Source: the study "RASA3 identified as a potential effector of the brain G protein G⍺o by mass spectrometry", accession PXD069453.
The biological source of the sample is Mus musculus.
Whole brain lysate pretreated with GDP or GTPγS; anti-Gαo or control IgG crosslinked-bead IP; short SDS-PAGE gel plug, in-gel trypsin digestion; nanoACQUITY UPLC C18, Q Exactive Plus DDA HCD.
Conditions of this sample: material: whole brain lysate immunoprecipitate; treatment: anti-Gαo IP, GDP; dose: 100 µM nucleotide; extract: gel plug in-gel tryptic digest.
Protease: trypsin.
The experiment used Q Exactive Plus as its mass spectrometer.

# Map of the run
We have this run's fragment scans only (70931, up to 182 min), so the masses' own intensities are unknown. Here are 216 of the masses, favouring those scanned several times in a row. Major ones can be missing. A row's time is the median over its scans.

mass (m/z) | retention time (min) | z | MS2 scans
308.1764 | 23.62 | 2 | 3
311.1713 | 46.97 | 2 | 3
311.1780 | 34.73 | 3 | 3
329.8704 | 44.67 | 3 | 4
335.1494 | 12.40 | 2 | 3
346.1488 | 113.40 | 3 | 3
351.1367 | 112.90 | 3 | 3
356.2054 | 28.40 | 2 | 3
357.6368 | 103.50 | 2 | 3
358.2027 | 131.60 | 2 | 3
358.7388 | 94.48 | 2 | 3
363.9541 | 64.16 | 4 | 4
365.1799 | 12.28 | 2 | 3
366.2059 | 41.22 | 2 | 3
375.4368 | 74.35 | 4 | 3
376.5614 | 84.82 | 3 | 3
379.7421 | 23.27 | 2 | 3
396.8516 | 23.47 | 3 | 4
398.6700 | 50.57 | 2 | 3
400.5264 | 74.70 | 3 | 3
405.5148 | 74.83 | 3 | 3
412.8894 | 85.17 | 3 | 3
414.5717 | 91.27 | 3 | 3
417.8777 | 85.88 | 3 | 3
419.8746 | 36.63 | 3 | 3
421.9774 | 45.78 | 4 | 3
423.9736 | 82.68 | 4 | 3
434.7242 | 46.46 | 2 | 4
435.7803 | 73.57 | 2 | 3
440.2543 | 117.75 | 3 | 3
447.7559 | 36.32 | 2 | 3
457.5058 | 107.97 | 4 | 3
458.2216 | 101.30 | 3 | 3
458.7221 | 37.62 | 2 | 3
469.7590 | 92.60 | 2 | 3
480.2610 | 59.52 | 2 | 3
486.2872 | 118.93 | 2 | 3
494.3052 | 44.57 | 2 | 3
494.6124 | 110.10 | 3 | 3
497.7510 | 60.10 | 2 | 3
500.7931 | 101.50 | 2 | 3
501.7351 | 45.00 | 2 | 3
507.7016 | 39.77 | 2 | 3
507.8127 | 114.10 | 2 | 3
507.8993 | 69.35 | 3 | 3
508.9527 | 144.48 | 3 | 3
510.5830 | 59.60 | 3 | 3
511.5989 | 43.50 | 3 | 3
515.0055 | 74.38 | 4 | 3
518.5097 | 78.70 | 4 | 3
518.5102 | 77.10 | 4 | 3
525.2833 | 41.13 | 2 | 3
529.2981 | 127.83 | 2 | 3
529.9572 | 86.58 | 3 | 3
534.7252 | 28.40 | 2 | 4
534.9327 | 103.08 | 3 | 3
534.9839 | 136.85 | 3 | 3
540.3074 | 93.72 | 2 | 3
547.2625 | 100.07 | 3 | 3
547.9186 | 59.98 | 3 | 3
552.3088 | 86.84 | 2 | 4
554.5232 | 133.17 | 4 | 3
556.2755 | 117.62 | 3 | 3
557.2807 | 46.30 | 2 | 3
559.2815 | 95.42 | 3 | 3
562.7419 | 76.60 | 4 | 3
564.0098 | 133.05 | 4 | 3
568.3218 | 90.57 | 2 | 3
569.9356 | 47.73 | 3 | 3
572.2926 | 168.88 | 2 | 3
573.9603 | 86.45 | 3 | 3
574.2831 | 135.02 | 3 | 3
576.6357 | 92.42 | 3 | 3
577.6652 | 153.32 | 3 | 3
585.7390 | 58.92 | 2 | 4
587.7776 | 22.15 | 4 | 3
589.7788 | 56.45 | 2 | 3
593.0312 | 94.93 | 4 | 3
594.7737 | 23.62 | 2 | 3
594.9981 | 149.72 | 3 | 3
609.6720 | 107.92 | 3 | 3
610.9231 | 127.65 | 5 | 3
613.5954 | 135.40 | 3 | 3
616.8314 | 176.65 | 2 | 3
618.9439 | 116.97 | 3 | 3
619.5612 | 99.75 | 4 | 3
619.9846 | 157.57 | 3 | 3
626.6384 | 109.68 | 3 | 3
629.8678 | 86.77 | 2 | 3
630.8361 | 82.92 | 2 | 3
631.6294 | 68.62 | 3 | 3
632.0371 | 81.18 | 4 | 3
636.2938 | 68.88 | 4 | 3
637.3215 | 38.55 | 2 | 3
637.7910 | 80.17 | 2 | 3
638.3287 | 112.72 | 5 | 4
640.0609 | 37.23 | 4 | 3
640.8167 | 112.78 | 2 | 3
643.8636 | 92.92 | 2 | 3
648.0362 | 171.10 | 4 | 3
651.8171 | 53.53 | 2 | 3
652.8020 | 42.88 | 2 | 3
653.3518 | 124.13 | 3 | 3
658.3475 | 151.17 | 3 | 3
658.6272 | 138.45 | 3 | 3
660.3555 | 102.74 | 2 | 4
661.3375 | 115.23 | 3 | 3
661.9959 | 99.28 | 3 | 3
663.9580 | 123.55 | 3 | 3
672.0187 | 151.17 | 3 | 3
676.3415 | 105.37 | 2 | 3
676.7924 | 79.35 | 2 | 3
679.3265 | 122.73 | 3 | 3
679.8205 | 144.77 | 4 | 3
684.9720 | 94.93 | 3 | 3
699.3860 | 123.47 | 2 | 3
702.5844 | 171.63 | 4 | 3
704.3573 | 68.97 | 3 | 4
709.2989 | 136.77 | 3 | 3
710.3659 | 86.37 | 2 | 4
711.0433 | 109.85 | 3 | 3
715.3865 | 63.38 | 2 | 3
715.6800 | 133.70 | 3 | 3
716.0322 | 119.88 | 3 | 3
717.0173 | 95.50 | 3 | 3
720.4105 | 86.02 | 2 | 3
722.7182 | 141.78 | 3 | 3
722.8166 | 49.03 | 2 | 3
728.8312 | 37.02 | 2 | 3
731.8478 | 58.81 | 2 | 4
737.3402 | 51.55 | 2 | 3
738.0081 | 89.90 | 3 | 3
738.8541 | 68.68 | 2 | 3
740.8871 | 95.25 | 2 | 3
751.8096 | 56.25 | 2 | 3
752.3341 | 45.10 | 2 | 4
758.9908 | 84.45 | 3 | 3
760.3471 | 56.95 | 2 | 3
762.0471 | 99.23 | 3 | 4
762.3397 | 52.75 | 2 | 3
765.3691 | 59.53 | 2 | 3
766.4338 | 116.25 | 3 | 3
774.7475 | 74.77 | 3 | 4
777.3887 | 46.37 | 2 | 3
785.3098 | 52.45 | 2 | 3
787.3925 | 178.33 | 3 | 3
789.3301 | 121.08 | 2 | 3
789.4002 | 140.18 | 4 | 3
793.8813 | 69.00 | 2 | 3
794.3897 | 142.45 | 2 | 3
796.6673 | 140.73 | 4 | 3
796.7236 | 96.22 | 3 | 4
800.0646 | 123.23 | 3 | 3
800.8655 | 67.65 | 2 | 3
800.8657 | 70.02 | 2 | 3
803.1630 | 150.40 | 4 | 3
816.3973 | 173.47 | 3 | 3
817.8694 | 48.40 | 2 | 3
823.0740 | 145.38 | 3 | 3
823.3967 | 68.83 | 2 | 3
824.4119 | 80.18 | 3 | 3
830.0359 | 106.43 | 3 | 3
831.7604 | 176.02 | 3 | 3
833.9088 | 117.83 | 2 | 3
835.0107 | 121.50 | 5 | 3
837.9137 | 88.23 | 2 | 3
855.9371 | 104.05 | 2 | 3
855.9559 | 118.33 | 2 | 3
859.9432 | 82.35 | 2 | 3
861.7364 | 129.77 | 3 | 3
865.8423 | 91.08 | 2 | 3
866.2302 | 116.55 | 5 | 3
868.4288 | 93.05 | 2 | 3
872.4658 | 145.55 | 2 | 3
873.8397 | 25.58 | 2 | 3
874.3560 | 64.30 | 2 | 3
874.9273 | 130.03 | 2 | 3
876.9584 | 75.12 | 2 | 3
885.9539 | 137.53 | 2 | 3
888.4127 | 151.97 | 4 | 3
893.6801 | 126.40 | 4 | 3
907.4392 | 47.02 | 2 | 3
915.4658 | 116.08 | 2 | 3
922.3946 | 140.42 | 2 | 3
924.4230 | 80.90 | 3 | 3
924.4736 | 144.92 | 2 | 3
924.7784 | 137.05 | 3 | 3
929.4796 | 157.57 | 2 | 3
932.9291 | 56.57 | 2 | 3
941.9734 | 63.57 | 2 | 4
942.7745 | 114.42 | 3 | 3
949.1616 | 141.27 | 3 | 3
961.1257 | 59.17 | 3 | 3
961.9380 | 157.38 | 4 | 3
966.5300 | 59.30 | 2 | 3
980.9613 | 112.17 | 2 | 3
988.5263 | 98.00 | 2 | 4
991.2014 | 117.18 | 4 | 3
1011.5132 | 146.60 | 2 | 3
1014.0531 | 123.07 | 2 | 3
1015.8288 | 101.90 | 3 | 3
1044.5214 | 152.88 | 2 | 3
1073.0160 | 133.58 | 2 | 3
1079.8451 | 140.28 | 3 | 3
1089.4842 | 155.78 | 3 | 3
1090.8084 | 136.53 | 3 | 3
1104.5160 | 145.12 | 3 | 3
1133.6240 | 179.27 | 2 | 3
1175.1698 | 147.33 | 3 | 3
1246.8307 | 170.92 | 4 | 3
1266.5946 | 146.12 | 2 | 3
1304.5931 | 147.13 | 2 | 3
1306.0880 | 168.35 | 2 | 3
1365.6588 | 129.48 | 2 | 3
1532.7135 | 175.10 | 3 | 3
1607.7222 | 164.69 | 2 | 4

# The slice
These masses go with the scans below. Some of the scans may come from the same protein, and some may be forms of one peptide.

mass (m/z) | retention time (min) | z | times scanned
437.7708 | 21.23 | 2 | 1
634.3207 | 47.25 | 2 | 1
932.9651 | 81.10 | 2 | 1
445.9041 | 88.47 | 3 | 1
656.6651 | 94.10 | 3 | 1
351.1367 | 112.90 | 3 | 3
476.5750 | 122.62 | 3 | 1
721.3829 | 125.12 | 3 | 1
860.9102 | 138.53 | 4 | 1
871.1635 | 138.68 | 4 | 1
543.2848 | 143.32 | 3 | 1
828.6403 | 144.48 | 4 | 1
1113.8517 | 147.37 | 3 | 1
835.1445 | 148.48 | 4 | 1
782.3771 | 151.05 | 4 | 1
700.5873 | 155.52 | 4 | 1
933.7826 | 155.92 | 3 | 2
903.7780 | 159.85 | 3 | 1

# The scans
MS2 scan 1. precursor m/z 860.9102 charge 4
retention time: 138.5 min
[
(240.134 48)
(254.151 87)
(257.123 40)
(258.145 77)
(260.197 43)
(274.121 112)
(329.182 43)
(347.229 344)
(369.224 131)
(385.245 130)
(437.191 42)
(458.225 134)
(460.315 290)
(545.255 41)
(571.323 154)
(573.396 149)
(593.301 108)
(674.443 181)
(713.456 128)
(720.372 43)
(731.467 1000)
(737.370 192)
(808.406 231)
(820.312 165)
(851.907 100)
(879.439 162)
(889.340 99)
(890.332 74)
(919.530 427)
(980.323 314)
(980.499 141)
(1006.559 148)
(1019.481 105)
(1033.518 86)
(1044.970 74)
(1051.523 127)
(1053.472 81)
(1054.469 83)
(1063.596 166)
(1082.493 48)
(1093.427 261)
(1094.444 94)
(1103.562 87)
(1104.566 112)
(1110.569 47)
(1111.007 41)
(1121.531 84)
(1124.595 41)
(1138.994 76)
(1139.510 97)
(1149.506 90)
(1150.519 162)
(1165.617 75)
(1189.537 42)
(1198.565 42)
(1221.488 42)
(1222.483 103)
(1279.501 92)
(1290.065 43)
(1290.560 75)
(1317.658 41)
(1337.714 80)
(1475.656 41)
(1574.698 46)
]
Hits:
1) KEAESC[+57.0215]DC[+57.0215]LQGFQ[+0.9840]LTHSLGGGTGSGMGTLLISK 0.60
2) KEAESC[+57.0215]DC[+57.0215]LQ[+0.9840]GFQLTHSLGGGTGSGMGTLLISK 0.20
The peaks do not settle the modification site.
From: Tubulin beta-4B chain (Tubb4b, P68372) (or a close relative)
What each peak is, taking the likeliest candidate:
- b2-H2O+, 240.134
- b2+, 258.145
- int(C[+57.0215]L), 274.121
- b3+, 329.182
- y3+, 347.229
- int(GTLL), 385.245
- b4+, 458.225
- y4+, 460.315
- b5+, 545.255
- y5+, 573.396
- y6+, 674.443
- y7-H2O+, 713.456
- y7+, 731.467
- b7+, 820.312
- y9+, 919.530
- y10+, 1006.559
- b18-NH3++, 1044.970
- b18++, 1053.472
- y11+, 1063.596
- b9+, 1093.427
- y23++, 1110.569
- b21++, 1138.994
- b22++, 1189.537
- b10+, 1221.488
- b25++, 1290.065
- b25++ iso1, 1290.560

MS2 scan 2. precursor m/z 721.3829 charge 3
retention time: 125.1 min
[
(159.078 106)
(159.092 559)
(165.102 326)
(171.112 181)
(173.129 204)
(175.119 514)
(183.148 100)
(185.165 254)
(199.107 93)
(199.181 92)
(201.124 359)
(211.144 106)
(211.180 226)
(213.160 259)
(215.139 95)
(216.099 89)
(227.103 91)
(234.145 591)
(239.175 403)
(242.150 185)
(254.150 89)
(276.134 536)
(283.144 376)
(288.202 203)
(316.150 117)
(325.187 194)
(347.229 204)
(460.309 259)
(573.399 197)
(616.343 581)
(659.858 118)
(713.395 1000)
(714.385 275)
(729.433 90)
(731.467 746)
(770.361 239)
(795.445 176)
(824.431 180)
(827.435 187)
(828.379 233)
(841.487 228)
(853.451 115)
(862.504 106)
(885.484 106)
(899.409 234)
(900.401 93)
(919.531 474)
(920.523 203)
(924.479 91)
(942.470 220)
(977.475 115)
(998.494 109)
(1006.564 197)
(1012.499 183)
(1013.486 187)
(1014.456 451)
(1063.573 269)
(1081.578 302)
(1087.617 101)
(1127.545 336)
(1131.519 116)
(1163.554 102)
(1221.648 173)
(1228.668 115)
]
Hits:
1) FQLTHSLGGGTGSGMGTLLISK 0.99
From: Tubulin beta-4B chain (Tubb4b, P68372) (or a close relative)
What each peak is:
- int(GGT), 216.099
- y2+, 234.145
- b2+, 276.134
- y3+, 347.229
- y4+, 460.309
- y5+, 573.399
- y7+, 731.467
- b7+, 827.435
- y8+, 862.504
- y9+, 919.531
- b10+, 998.494
- y10+, 1006.564
- y11+, 1063.573
- y13+, 1221.648

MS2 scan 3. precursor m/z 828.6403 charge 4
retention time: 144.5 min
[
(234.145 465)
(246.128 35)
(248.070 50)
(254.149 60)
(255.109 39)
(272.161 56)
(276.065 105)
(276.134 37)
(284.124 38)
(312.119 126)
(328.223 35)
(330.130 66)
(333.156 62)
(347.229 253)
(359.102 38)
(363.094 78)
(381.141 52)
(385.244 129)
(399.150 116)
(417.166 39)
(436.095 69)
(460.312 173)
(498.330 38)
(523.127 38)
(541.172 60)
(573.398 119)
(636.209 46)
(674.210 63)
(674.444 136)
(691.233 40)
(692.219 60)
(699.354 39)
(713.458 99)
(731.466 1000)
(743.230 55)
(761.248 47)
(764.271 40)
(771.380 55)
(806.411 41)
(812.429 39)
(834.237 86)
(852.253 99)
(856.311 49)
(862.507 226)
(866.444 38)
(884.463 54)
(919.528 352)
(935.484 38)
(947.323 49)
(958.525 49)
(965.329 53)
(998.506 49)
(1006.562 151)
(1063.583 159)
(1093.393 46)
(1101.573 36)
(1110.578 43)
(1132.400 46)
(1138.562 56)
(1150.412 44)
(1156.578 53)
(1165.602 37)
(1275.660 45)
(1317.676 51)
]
Relative to scan 2, this peptide measures about 1149.41 Da heavier. The peaks in common include scan 2's y3+, y4+, y5+, y7+, y8+, y9+, y10+ and y11+.
Hits:
1) EAESC[+57.0215]DC[+57.0215]LQGFQLTHSLGGGTGSGMGTLLISK 0.99
From: Tubulin beta-4B chain (Tubb4b, P68372) (or a close relative)
What each peak is:
- y2+, 234.145
- int(SC[+57.0215]), 248.070
- int(GTL-H2O), 254.149
- int(GTL), 272.161
- int(C[+57.0215]D), 276.065
- int(FQ), 276.134
- b3-H2O+, 312.119
- int(TLL), 328.223
- b3+, 330.130
- int(QGF), 333.156
- y3+, 347.229
- int(SC[+57.0215]D), 363.094
- int(GTLL), 385.244
- b4-H2O+, 399.150
- b4+, 417.166
- int(C[+57.0215]DC[+57.0215]), 436.095
- y4+, 460.312
- int(SC[+57.0215]DC[+57.0215]), 523.127
- y5+, 573.398
- b6-H2O+, 674.210
- y6+, 674.444
- b6+, 692.219
- y7-H2O+, 713.458
- y7+, 731.466
- b7-H2O+, 834.237
- b7+, 852.253
- y8+, 862.507
- y9+, 919.528
- y20-NH3++, 935.484
- b8-H2O+, 947.323
- b8+, 965.329
- y10+, 1006.562
- y11+, 1063.583
- b9+, 1093.393
- y23-NH3++, 1101.573
- b10-H2O+, 1132.400
- b10+, 1150.412
- y24-NH3++, 1165.602
- y15-H2O+, 1317.676

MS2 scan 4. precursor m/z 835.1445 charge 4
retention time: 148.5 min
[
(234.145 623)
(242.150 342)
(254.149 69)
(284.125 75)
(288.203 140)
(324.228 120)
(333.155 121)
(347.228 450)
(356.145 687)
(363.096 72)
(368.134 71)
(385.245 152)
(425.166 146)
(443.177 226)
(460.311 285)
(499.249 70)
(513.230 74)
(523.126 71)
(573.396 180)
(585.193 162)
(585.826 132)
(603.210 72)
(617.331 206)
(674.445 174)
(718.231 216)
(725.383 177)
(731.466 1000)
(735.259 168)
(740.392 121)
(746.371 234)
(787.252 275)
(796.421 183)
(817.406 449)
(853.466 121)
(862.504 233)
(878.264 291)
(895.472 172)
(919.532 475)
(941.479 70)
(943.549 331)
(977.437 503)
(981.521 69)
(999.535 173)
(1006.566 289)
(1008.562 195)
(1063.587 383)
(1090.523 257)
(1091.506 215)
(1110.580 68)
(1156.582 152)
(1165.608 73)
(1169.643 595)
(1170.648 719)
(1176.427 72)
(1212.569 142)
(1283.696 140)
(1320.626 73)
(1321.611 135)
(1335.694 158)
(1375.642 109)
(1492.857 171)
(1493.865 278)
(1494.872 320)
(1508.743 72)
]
Compared with scan 3, this peptide measures about 26.02 Da heavier. The peaks in common include that scan's y4+, y5+, y6+, y7+, y8+, y9+, y10+ and y11+. Shifted by that mass: scan 3's b3+ to 356.145, b4+ to 443.177, b6+ to 718.231, b7+ to 878.264, b10+ to 1176.427.
Hits:
1) [+26.0157]-EAESC[+57.0215]DC[+57.0215]LQGFQLTHSLGGGTGSGMGTLLISK 0.90
From: Tubulin beta-4B chain (Tubb4b, P68372) (or a close relative)
What each peak is:
- y2+, 234.145
- int(LQ), 242.150
- int(QGF), 333.155
- y3+, 347.228
- b3+, 356.145
- int(SC[+57.0215]D), 363.096
- int(GTLL), 385.245
- b4-H2O+, 425.166
- b4+, 443.177
- y4+, 460.311
- int(SC[+57.0215]DC[+57.0215]), 523.126
- y5+, 573.396
- b5-H2O+, 585.193
- b5+, 603.210
- y6+, 674.445
- b6+, 718.231
- y7+, 731.466
- y23+++, 740.392
- y8+, 862.504
- b7+, 878.264
- y9+, 919.532
- y10+, 1006.566
- y11+, 1063.587
- b10+, 1176.427
- y15+, 1335.694

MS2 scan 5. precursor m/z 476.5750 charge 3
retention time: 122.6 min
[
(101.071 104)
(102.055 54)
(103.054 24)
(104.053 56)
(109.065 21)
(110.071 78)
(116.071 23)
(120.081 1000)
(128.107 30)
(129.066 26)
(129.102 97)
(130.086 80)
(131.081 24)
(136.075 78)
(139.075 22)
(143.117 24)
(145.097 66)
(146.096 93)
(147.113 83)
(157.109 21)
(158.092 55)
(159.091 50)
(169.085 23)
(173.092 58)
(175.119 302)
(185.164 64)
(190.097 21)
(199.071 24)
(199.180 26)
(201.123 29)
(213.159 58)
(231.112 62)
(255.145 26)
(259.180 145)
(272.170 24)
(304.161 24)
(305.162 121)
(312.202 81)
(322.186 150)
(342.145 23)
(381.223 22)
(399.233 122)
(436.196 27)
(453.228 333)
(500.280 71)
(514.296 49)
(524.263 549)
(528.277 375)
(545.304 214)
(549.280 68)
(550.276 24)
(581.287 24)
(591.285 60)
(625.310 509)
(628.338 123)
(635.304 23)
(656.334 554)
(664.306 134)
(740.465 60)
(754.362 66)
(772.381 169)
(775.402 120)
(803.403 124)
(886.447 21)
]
Hits:
1) [+42.0106]-RISEQFTAMFR 0.85
From: Tubulin beta-4B chain (Tubb4b, P68372) (or a close relative)
What each peak is:
- immonium Q, 101.071
- immonium E, 102.055
- immonium M, 104.053
- immonium F, 120.081
- int(TA-CO), 145.097
- y1-H2O+, 157.109
- y1-NH3+, 158.092
- int(TA), 173.092
- y1+, 175.119
- int(IS), 201.123
- y2-NH3+, 305.162
- b2+, 312.202
- y2+, 322.186
- b3-H2O+, 381.223
- b3+, 399.233
- y3-NH3+, 436.196
- y3+, 453.228
- a4+, 500.280
- y4+, 524.263
- b4+, 528.277
- y5+, 625.310
- a5+, 628.338
- b5+, 656.334
- y6-H2O+, 754.362
- y6+, 772.381
- b6+, 803.403
- b7-H2O+, 886.447

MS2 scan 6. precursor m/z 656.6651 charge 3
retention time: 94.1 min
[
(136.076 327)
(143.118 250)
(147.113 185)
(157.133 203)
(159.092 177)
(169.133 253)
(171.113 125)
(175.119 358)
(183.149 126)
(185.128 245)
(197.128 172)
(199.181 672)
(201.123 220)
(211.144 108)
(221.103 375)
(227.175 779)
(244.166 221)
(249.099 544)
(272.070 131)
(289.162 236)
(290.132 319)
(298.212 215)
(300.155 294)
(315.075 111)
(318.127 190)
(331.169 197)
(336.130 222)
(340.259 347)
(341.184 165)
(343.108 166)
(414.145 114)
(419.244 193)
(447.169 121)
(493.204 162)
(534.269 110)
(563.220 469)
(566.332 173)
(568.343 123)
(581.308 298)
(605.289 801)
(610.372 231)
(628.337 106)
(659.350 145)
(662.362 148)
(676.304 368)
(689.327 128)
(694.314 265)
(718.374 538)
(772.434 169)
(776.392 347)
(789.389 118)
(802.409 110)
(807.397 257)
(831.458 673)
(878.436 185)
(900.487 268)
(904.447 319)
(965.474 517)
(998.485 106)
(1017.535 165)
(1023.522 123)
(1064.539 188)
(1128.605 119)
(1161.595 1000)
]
Hits:
1) [-17.0265]-QHSSGTLLPVSSEKDMIR 0.99
From: Exocyst complex component 1 (Exoc1, Q8R3S6)
What each peak is:
- y1+, 175.119
- a2+, 221.103
- b2+, 249.099
- b3+, 336.130
- y3+, 419.244
- y4+, 534.269
- b6-H2O+, 563.220
- y10++, 581.308
- y5+, 662.362
- b7-H2O+, 676.304
- b7+, 694.314
- b8-H2O+, 789.389
- b8+, 807.397
- y7+, 878.436
- b9+, 904.447
- y8+, 965.474
- y9+, 1064.539
- y10+, 1161.595

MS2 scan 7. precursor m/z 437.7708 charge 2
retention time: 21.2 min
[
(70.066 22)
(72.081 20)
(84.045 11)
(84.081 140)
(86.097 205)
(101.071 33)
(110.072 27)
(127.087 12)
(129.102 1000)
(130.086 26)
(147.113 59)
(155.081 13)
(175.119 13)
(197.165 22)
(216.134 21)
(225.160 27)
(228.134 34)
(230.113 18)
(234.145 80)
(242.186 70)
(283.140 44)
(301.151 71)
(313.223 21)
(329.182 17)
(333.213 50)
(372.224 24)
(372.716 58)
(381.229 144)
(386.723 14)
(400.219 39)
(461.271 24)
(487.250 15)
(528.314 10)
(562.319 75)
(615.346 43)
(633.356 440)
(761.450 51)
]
Hits:
1) LKATQVSK 0.90
What each peak is:
- immonium V, 72.081
- immonium Q-NH3, 84.045
- immonium K-NH3, 84.081
- immonium L/I, 86.097
- immonium Q, 101.071
- y1-H2O+, 129.102
- y1-NH3+, 130.086
- y1+, 147.113
- y2-H2O+, 216.134
- b2-NH3+, 225.160
- int(QV), 228.134
- int(TQ), 230.113
- y2+, 234.145
- b2+, 242.186
- int(ATQ-H2O), 283.140
- int(ATQ), 301.151
- b3+, 313.223
- int(TQV), 329.182
- y3+, 333.213
- y7-H2O++, 372.224
- y7-NH3++, 372.716
- y7++, 381.229
- int(ATQV), 400.219
- y4+, 461.271
- y5+, 562.319
- y6-H2O+, 615.346
- y6+, 633.356
- y7+, 761.450

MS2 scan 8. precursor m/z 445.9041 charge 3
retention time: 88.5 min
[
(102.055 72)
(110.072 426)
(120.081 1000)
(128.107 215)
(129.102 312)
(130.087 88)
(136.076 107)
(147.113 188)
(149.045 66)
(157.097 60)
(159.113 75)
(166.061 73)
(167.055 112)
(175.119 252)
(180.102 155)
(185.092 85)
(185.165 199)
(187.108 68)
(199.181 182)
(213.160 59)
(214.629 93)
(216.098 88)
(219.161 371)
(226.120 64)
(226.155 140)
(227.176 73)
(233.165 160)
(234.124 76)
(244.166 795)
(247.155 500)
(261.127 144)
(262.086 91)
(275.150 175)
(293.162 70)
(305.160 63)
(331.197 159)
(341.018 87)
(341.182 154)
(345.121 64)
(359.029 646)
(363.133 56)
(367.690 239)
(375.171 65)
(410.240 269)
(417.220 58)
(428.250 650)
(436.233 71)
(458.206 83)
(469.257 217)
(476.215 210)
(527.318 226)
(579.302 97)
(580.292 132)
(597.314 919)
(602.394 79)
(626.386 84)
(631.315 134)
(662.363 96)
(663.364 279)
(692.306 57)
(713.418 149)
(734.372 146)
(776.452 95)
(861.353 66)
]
Hits:
1) IM[+15.9949]NTFSVVPSPK 0.99
From: Tubulin beta-4B chain (Tubb4b, P68372) (or a close relative)
What each peak is:
- immonium F, 120.081
- y1-H2O+, 129.102
- y1-NH3+, 130.087
- y1+, 147.113
- y3-H2O++, 157.097
- y4++, 214.629
- y2-H2O+, 226.155
- y2+, 244.166
- b2+, 261.127
- y3+, 331.197
- int(M[+15.9949]NT-H2O), 345.121
- int(M[+15.9949]NT), 363.133
- b3+, 375.171
- y4-H2O+, 410.240
- y4+, 428.250
- b4-H2O+, 458.206
- b4+, 476.215
- y5+, 527.318
- y6+, 626.386
- b6-H2O+, 692.306
- y7+, 713.418

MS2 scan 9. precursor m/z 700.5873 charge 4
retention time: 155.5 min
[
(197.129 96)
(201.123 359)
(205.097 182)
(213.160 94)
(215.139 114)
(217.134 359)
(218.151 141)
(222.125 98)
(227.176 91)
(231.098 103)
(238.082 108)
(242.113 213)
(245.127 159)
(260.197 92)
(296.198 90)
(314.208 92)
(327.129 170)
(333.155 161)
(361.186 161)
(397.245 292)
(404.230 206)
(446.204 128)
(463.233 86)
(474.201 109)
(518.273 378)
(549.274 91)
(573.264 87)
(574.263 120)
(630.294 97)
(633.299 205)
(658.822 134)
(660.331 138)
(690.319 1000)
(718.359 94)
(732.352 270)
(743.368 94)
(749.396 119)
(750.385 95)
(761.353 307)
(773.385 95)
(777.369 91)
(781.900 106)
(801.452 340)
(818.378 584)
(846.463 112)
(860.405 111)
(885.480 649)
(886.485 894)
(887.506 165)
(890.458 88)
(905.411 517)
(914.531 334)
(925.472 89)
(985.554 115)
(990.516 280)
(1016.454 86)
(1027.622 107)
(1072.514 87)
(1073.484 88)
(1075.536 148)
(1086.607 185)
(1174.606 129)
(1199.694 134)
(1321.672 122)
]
Hits:
1) SGPFGQIFRPDNFVFGQSGAGN[+0.9840]NWAK 0.85
2) SGPFGQIFRPDNFVFGQSGAGNN[+0.9840]WAK 0.10
The peaks do not settle the modification site.
From: Tubulin beta-4B chain (Tubb4b, P68372) (or a close relative)
What each peak is, taking the likeliest candidate:
- y2-NH3+, 201.123
- int(FG), 205.097
- int(PF-CO), 217.134
- y2+, 218.151
- b3+, 242.113
- int(PF), 245.127
- int(PDN), 327.129
- int(FGQ), 333.155
- int(NFV), 361.186
- y3+, 404.230
- b5+, 446.204
- int(PDNF), 474.201
- y4+, 518.273
- int(PDNFV), 573.264
- b6+, 574.263
- y5+, 633.299
- b12++, 658.822
- y6+, 690.319
- b13++, 732.352
- y7+, 761.353
- b14-NH3++, 773.385
- b14++, 781.900
- y8+, 818.378
- y9+, 905.411
- b9+, 990.516
- y10-NH3+, 1016.454

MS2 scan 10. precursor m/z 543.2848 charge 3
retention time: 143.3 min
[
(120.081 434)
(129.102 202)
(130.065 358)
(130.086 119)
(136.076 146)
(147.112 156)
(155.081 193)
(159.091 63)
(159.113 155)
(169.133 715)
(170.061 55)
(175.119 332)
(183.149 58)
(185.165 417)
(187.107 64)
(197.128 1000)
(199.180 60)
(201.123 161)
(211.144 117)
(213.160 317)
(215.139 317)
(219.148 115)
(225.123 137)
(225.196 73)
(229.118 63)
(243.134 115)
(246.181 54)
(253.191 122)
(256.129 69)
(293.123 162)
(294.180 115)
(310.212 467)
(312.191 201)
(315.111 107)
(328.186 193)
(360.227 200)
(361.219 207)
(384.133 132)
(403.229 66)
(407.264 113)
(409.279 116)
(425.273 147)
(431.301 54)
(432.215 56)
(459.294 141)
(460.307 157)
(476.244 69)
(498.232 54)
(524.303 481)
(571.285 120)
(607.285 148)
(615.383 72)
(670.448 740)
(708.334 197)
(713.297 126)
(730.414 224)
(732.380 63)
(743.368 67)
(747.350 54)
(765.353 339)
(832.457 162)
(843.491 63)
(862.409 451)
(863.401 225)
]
Hits:
1) [+26.0157]-AVLVDLEPGTMDSVR 0.90
From: Tubulin beta-4B chain (Tubb4b, P68372) (or a close relative)
What each peak is:
- a2+, 169.133
- y1+, 175.119
- b2+, 197.128
- int(PGT), 256.129
- b3+, 310.212
- int(LVD), 328.186
- y3+, 361.219
- b4+, 409.279
- y4+, 476.244
- b5+, 524.303
- y5+, 607.285
- y6+, 708.334
- y7-H2O+, 747.350
- y7+, 765.353
- y8+, 862.409

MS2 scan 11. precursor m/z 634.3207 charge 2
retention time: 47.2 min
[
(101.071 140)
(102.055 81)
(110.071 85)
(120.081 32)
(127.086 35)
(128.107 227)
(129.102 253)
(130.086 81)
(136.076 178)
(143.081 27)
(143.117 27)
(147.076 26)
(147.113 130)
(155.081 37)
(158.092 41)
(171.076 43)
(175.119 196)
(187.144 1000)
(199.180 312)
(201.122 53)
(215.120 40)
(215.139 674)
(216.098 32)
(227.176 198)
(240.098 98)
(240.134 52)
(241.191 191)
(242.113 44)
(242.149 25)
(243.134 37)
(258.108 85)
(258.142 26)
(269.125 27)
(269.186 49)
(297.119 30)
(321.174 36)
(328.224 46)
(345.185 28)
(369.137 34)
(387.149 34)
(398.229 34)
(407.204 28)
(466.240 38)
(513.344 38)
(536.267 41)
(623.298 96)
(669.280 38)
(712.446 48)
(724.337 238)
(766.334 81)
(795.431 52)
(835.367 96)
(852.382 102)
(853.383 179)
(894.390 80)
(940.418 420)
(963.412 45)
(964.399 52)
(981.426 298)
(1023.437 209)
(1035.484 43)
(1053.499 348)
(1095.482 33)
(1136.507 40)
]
Hits:
1) TLLSETSSQSSK 0.99
From: Ubiquitin carboxyl-terminal hydrolase 24 (Usp24, B1AY13)
What each peak is:
- immonium Q, 101.071
- immonium E, 102.055
- y1-H2O+, 129.102
- y1-NH3+, 130.086
- y1+, 147.113
- a2+, 187.144
- int(LL-CO), 199.180
- int(LS), 201.122
- b2+, 215.139
- int(SQ), 216.098
- int(LL), 227.176
- y3+, 321.174
- b3+, 328.224
- y5+, 536.267
- y6+, 623.298
- y7+, 724.337
- y8-H2O+, 835.367
- y8+, 853.383
- y9+, 940.418
- y10-H2O+, 1035.484
- y10+, 1053.499

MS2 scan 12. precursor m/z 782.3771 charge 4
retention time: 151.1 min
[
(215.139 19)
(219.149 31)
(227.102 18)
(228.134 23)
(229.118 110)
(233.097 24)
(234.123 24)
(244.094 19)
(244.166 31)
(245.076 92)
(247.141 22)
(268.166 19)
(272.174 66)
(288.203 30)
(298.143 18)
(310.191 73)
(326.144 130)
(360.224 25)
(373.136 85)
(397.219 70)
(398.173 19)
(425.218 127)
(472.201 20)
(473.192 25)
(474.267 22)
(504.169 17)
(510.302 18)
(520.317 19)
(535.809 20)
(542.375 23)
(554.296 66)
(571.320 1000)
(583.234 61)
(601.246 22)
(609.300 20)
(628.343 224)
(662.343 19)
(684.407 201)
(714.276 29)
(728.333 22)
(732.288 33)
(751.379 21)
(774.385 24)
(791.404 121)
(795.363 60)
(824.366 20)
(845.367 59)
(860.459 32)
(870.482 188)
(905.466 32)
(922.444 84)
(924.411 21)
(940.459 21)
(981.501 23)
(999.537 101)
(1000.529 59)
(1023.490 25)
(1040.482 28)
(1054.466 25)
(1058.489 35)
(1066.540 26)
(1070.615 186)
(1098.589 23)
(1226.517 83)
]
Hits:
1) EVDEQMLNVQNKN[+0.9840]SSYFVEWIPNNVK at M+1 0.40
2) EVDEQMLNVQN[+0.9840]KNSSYFVEWIPNNVK at M+1 0.35
3) EVDEQMLNVQ[+0.9840]NKNSSYFVEWIPNNVK at M+1 0.10
From: Tubulin beta-4B chain (Tubb4b, P68372) (or a close relative), if the peptide is right
What each peak is, taking the likeliest candidate:
- int(LN), 228.134
- b2+, 229.118
- int(DE), 245.076
- int(PNN), 326.144
- y3+, 360.224
- int(DEQ), 373.136
- int(SYF), 398.173
- int(PNNV), 425.218
- int(VDEQ), 472.201
- b4+, 473.192
- y4+, 474.267
- y5-NH3+, 554.296
- y5+, 571.320
- b5-H2O+, 583.234
- b5+, 601.246
- y15+++, 609.300
- y6+, 684.407
- b6-H2O+, 714.276
- b6+, 732.288
- b7+, 845.367
- y7+, 870.482
- y8-H2O+, 981.501
- y8+, 999.537
- b9-H2O+, 1040.482
- b9+, 1058.489
- y9+, 1098.589

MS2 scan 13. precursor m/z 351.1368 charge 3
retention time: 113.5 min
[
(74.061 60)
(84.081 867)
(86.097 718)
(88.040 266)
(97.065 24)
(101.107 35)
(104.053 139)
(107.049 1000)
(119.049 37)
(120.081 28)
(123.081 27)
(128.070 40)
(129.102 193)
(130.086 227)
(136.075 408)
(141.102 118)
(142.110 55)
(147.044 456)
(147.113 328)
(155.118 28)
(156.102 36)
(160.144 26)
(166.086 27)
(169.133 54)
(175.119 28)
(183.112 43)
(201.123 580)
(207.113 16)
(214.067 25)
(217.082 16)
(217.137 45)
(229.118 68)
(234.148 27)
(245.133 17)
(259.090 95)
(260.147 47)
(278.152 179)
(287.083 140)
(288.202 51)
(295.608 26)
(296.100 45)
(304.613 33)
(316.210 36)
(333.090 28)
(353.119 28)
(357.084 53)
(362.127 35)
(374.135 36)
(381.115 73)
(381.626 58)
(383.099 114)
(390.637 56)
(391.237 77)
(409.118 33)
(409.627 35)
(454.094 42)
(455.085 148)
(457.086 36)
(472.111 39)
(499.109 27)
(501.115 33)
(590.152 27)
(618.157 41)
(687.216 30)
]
Hits: no confident match

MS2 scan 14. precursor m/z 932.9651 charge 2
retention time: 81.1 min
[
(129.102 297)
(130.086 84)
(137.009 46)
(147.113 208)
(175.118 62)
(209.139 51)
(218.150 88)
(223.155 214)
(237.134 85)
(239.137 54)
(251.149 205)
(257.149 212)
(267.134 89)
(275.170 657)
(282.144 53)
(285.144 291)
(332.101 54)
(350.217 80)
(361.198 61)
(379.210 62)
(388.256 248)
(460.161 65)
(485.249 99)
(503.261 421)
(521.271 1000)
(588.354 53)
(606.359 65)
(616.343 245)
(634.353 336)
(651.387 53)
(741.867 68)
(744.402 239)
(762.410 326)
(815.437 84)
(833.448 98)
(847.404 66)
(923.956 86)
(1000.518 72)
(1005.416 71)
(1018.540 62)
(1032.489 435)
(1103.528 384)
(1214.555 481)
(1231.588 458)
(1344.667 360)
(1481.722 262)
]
Hits:
1) [+42.0106]-EIVHIQAGQC[+57.0215]GNQIGAK 0.40
2) [+42.0106]-EIVHLQAGQC[+57.0215]GNQIGAK 0.40
Leucine and isoleucine cannot be told apart here.
From: Tubulin beta-4B chain (Tubb4b, P68372) (or a close relative), if the peptide is right
What each peak is, taking the likeliest candidate:
- y1-H2O+, 129.102
- y1-NH3+, 130.086
- y1+, 147.113
- int(VH-CO), 209.139
- y2+, 218.150
- int(HI-CO), 223.155
- int(VH), 237.134
- int(HI), 251.149
- a2+, 257.149
- b2-H2O+, 267.134
- y3+, 275.170
- b2+, 285.144
- int(C[+57.0215]GN), 332.101
- int(IVH), 350.217
- int(HIQ), 379.210
- y4+, 388.256
- int(QC[+57.0215]GN), 460.161
- b4-H2O+, 503.261
- b4+, 521.271
- a5+, 606.359
- b5-H2O+, 616.343
- b5+, 634.353
- b6-H2O+, 744.402
- b6+, 762.410
- b7-H2O+, 815.437
- b7+, 833.448
- y8+, 847.404
- precursor-H2O++, 923.956
- b9-H2O+, 1000.518
- b9+, 1018.540
- y10+, 1032.489
- y11+, 1103.528
- y12-NH3+, 1214.555
- y12+, 1231.588
- y13+, 1344.667
- y14+, 1481.722

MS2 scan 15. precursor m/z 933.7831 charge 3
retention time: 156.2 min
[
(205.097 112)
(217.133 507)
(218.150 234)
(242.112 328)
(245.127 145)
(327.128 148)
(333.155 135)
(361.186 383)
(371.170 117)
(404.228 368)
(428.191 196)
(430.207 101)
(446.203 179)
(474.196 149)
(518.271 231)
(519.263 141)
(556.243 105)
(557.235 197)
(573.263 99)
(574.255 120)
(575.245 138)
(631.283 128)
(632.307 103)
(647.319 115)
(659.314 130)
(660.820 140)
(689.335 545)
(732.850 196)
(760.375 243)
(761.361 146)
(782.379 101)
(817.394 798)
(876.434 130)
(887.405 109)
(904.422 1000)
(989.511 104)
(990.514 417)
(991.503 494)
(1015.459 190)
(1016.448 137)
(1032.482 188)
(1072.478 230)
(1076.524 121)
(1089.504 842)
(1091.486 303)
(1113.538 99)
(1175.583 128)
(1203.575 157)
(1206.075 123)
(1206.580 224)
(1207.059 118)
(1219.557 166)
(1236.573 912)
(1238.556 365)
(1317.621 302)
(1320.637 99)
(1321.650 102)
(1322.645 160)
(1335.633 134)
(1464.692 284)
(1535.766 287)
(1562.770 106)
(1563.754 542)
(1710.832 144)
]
Hits:
1) SGPFGQ[+0.9840]IFRPDNFVFGQSGAGNNWAK 0.45
2) SGPFGQIFRPDN[+0.9840]FVFGQSGAGNNWAK 0.40
The peaks do not settle the modification site.
From: Tubulin beta-4B chain (Tubb4b, P68372) (or a close relative)
What each peak is, taking the likeliest candidate:
- int(FG), 205.097
- int(PF-CO), 217.133
- y2+, 218.150
- b3+, 242.112
- int(PF), 245.127
- int(PDN), 327.128
- int(FGQ), 333.155
- int(NFV), 361.186
- b4-H2O+, 371.170
- y3+, 404.228
- b5-H2O+, 428.191
- b5+, 446.203
- int(PDNF), 474.196
- y4+, 518.271
- b6-H2O+, 557.235
- int(PDNFV), 573.263
- b6+, 575.245
- y5+, 632.307
- b12++, 659.314
- y6+, 689.335
- b13++, 732.850
- y7+, 760.375
- b14++, 782.379
- y8+, 817.394
- y9-NH3+, 887.405
- y9+, 904.422
- b9+, 991.503
- y10-NH3+, 1015.459
- y10+, 1032.482
- y11-NH3+, 1072.478
- y11+, 1089.504
- a11+, 1175.583
- b11+, 1203.575
- y22++, 1206.075
- y22++ iso1, 1206.580
- y12-NH3+, 1219.557
- y12+, 1236.573
- b12+, 1317.621
- y13+, 1335.633
- b13+, 1464.692
- a14+, 1535.766
- b14+, 1563.754
- b15+, 1710.832

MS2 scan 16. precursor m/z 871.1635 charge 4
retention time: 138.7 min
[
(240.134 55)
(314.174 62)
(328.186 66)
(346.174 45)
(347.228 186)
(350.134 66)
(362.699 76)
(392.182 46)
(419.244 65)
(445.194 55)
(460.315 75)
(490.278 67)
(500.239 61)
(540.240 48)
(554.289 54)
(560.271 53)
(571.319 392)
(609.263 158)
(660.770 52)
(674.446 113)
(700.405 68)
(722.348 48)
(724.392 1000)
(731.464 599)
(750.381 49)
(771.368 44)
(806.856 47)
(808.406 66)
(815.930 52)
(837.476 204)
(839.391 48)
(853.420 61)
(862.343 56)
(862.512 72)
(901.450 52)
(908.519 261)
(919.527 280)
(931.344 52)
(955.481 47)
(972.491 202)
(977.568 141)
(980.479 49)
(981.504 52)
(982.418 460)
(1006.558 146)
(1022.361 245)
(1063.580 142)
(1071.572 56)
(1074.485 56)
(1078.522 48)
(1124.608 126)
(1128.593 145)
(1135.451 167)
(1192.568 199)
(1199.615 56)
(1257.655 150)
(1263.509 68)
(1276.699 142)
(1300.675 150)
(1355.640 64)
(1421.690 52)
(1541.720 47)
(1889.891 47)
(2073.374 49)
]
Hits:
1) [+42.0106]-KEAESC[+57.0215]DC[+57.0215]LQGFQLTHSLGGGTGSGMGTLLISK 0.30
From: Tubulin beta-4B chain (Tubb4b, P68372) (or a close relative), if the peptide is right
What each peak is:
- y3+, 347.228
- y4+, 460.315
- b4+, 500.239
- b11++, 660.770
- y6+, 674.446
- y7+, 731.464
- y8+, 862.512
- y9+, 919.527
- y10+, 1006.558
- b8+, 1022.361
- y11+, 1063.580
- b9+, 1135.451
- b10+, 1263.509

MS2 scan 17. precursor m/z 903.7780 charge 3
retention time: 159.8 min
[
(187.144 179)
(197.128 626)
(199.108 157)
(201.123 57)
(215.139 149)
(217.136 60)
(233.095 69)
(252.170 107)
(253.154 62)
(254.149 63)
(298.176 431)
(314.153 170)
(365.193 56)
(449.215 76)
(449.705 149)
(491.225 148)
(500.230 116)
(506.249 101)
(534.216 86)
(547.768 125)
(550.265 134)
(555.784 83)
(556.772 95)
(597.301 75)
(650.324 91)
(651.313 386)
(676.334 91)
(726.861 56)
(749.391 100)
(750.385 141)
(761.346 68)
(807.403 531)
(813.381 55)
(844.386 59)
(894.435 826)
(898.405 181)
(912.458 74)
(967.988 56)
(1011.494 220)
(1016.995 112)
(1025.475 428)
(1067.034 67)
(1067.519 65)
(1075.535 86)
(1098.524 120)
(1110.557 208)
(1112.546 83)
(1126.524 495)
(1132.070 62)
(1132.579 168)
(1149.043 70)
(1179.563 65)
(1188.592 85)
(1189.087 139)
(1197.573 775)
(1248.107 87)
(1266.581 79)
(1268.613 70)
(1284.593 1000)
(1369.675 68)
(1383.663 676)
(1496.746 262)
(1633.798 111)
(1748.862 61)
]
Hits: unknown

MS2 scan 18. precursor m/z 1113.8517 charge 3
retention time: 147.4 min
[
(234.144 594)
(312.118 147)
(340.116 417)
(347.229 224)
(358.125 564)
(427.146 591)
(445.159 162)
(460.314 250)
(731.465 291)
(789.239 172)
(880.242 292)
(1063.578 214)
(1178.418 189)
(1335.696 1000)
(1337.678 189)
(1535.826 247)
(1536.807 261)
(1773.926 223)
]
Hits:
1) [+27.9949]-EAESC[+57.0215]DC[+57.0215]LQGFQLTHSLGGGTGSGMGTLLISK 0.40
From: Tubulin beta-4B chain (Tubb4b, P68372) (or a close relative), if the peptide is right
What each peak is:
- y2+, 234.144
- b3-H2O+, 340.116
- y3+, 347.229
- b3+, 358.125
- b4-H2O+, 427.146
- b4+, 445.159
- y4+, 460.314
- y7+, 731.465
- b7+, 880.242
- y11+, 1063.578
- b10+, 1178.418
- y15+, 1335.696
- y17+, 1535.826
- y19+, 1773.926

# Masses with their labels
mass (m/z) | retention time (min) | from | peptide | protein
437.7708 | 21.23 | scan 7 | LKATQVSK | -
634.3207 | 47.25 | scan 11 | TLLSETSSQSSK | Usp24
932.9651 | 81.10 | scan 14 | [+42.0106]-EIVHIQAGQC[+57.0215]GNQIGAK (only a guess) | Tubb4b (or a close relative), if the peptide is right
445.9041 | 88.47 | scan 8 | IM[+15.9949]NTFSVVPSPK | Tubb4b (or a close relative)
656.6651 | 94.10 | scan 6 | [-17.0265]-QHSSGTLLPVSSEKDMIR | Exoc1
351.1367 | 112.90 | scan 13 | not assigned | -
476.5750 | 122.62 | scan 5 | [+42.0106]-RISEQFTAMFR | Tubb4b (or a close relative)
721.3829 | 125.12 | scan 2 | FQLTHSLGGGTGSGMGTLLISK | Tubb4b (or a close relative)
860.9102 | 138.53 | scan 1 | KEAESC[+57.0215]DC[+57.0215]LQGFQ[+0.9840]LTHSLGGGTGSGMGTLLISK (site uncertain) | Tubb4b (or a close relative)
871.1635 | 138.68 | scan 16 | [+42.0106]-KEAESC[+57.0215]DC[+57.0215]LQGFQLTHSLGGGTGSGMGTLLISK (only a guess) | Tubb4b (or a close relative), if the peptide is right
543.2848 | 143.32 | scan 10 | [+26.0157]-AVLVDLEPGTMDSVR | Tubb4b (or a close relative)
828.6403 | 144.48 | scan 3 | EAESC[+57.0215]DC[+57.0215]LQGFQLTHSLGGGTGSGMGTLLISK | Tubb4b (or a close relative)
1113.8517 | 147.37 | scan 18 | [+27.9949]-EAESC[+57.0215]DC[+57.0215]LQGFQLTHSLGGGTGSGMGTLLISK (only a guess) | Tubb4b (or a close relative), if the peptide is right
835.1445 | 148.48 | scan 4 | [+26.0157]-EAESC[+57.0215]DC[+57.0215]LQGFQLTHSLGGGTGSGMGTLLISK | Tubb4b (or a close relative)
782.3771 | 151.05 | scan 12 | EVDEQMLNVQNKN[+0.9840]SSYFVEWIPNNVK at M+1 (only a guess) | Tubb4b (or a close relative), if the peptide is right
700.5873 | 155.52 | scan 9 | SGPFGQIFRPDNFVFGQSGAGN[+0.9840]NWAK (site uncertain) | Tubb4b (or a close relative)
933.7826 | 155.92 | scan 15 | SGPFGQ[+0.9840]IFRPDNFVFGQSGAGNNWAK (site uncertain) | Tubb4b (or a close relative)
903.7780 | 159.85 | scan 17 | not assigned | -

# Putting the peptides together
- Scans 1, 2, 3, 4, 5, 8, 9, 10 and 15: 7 peptides of Tubulin beta-4B chain (Tubb4b, P68372). These scans cover residues 63-103, 122-154, 163-174 and 380-390 of its 445 residues. Each could also come from a close relative. Scans 12, 14, 16 and 18 may belong here too.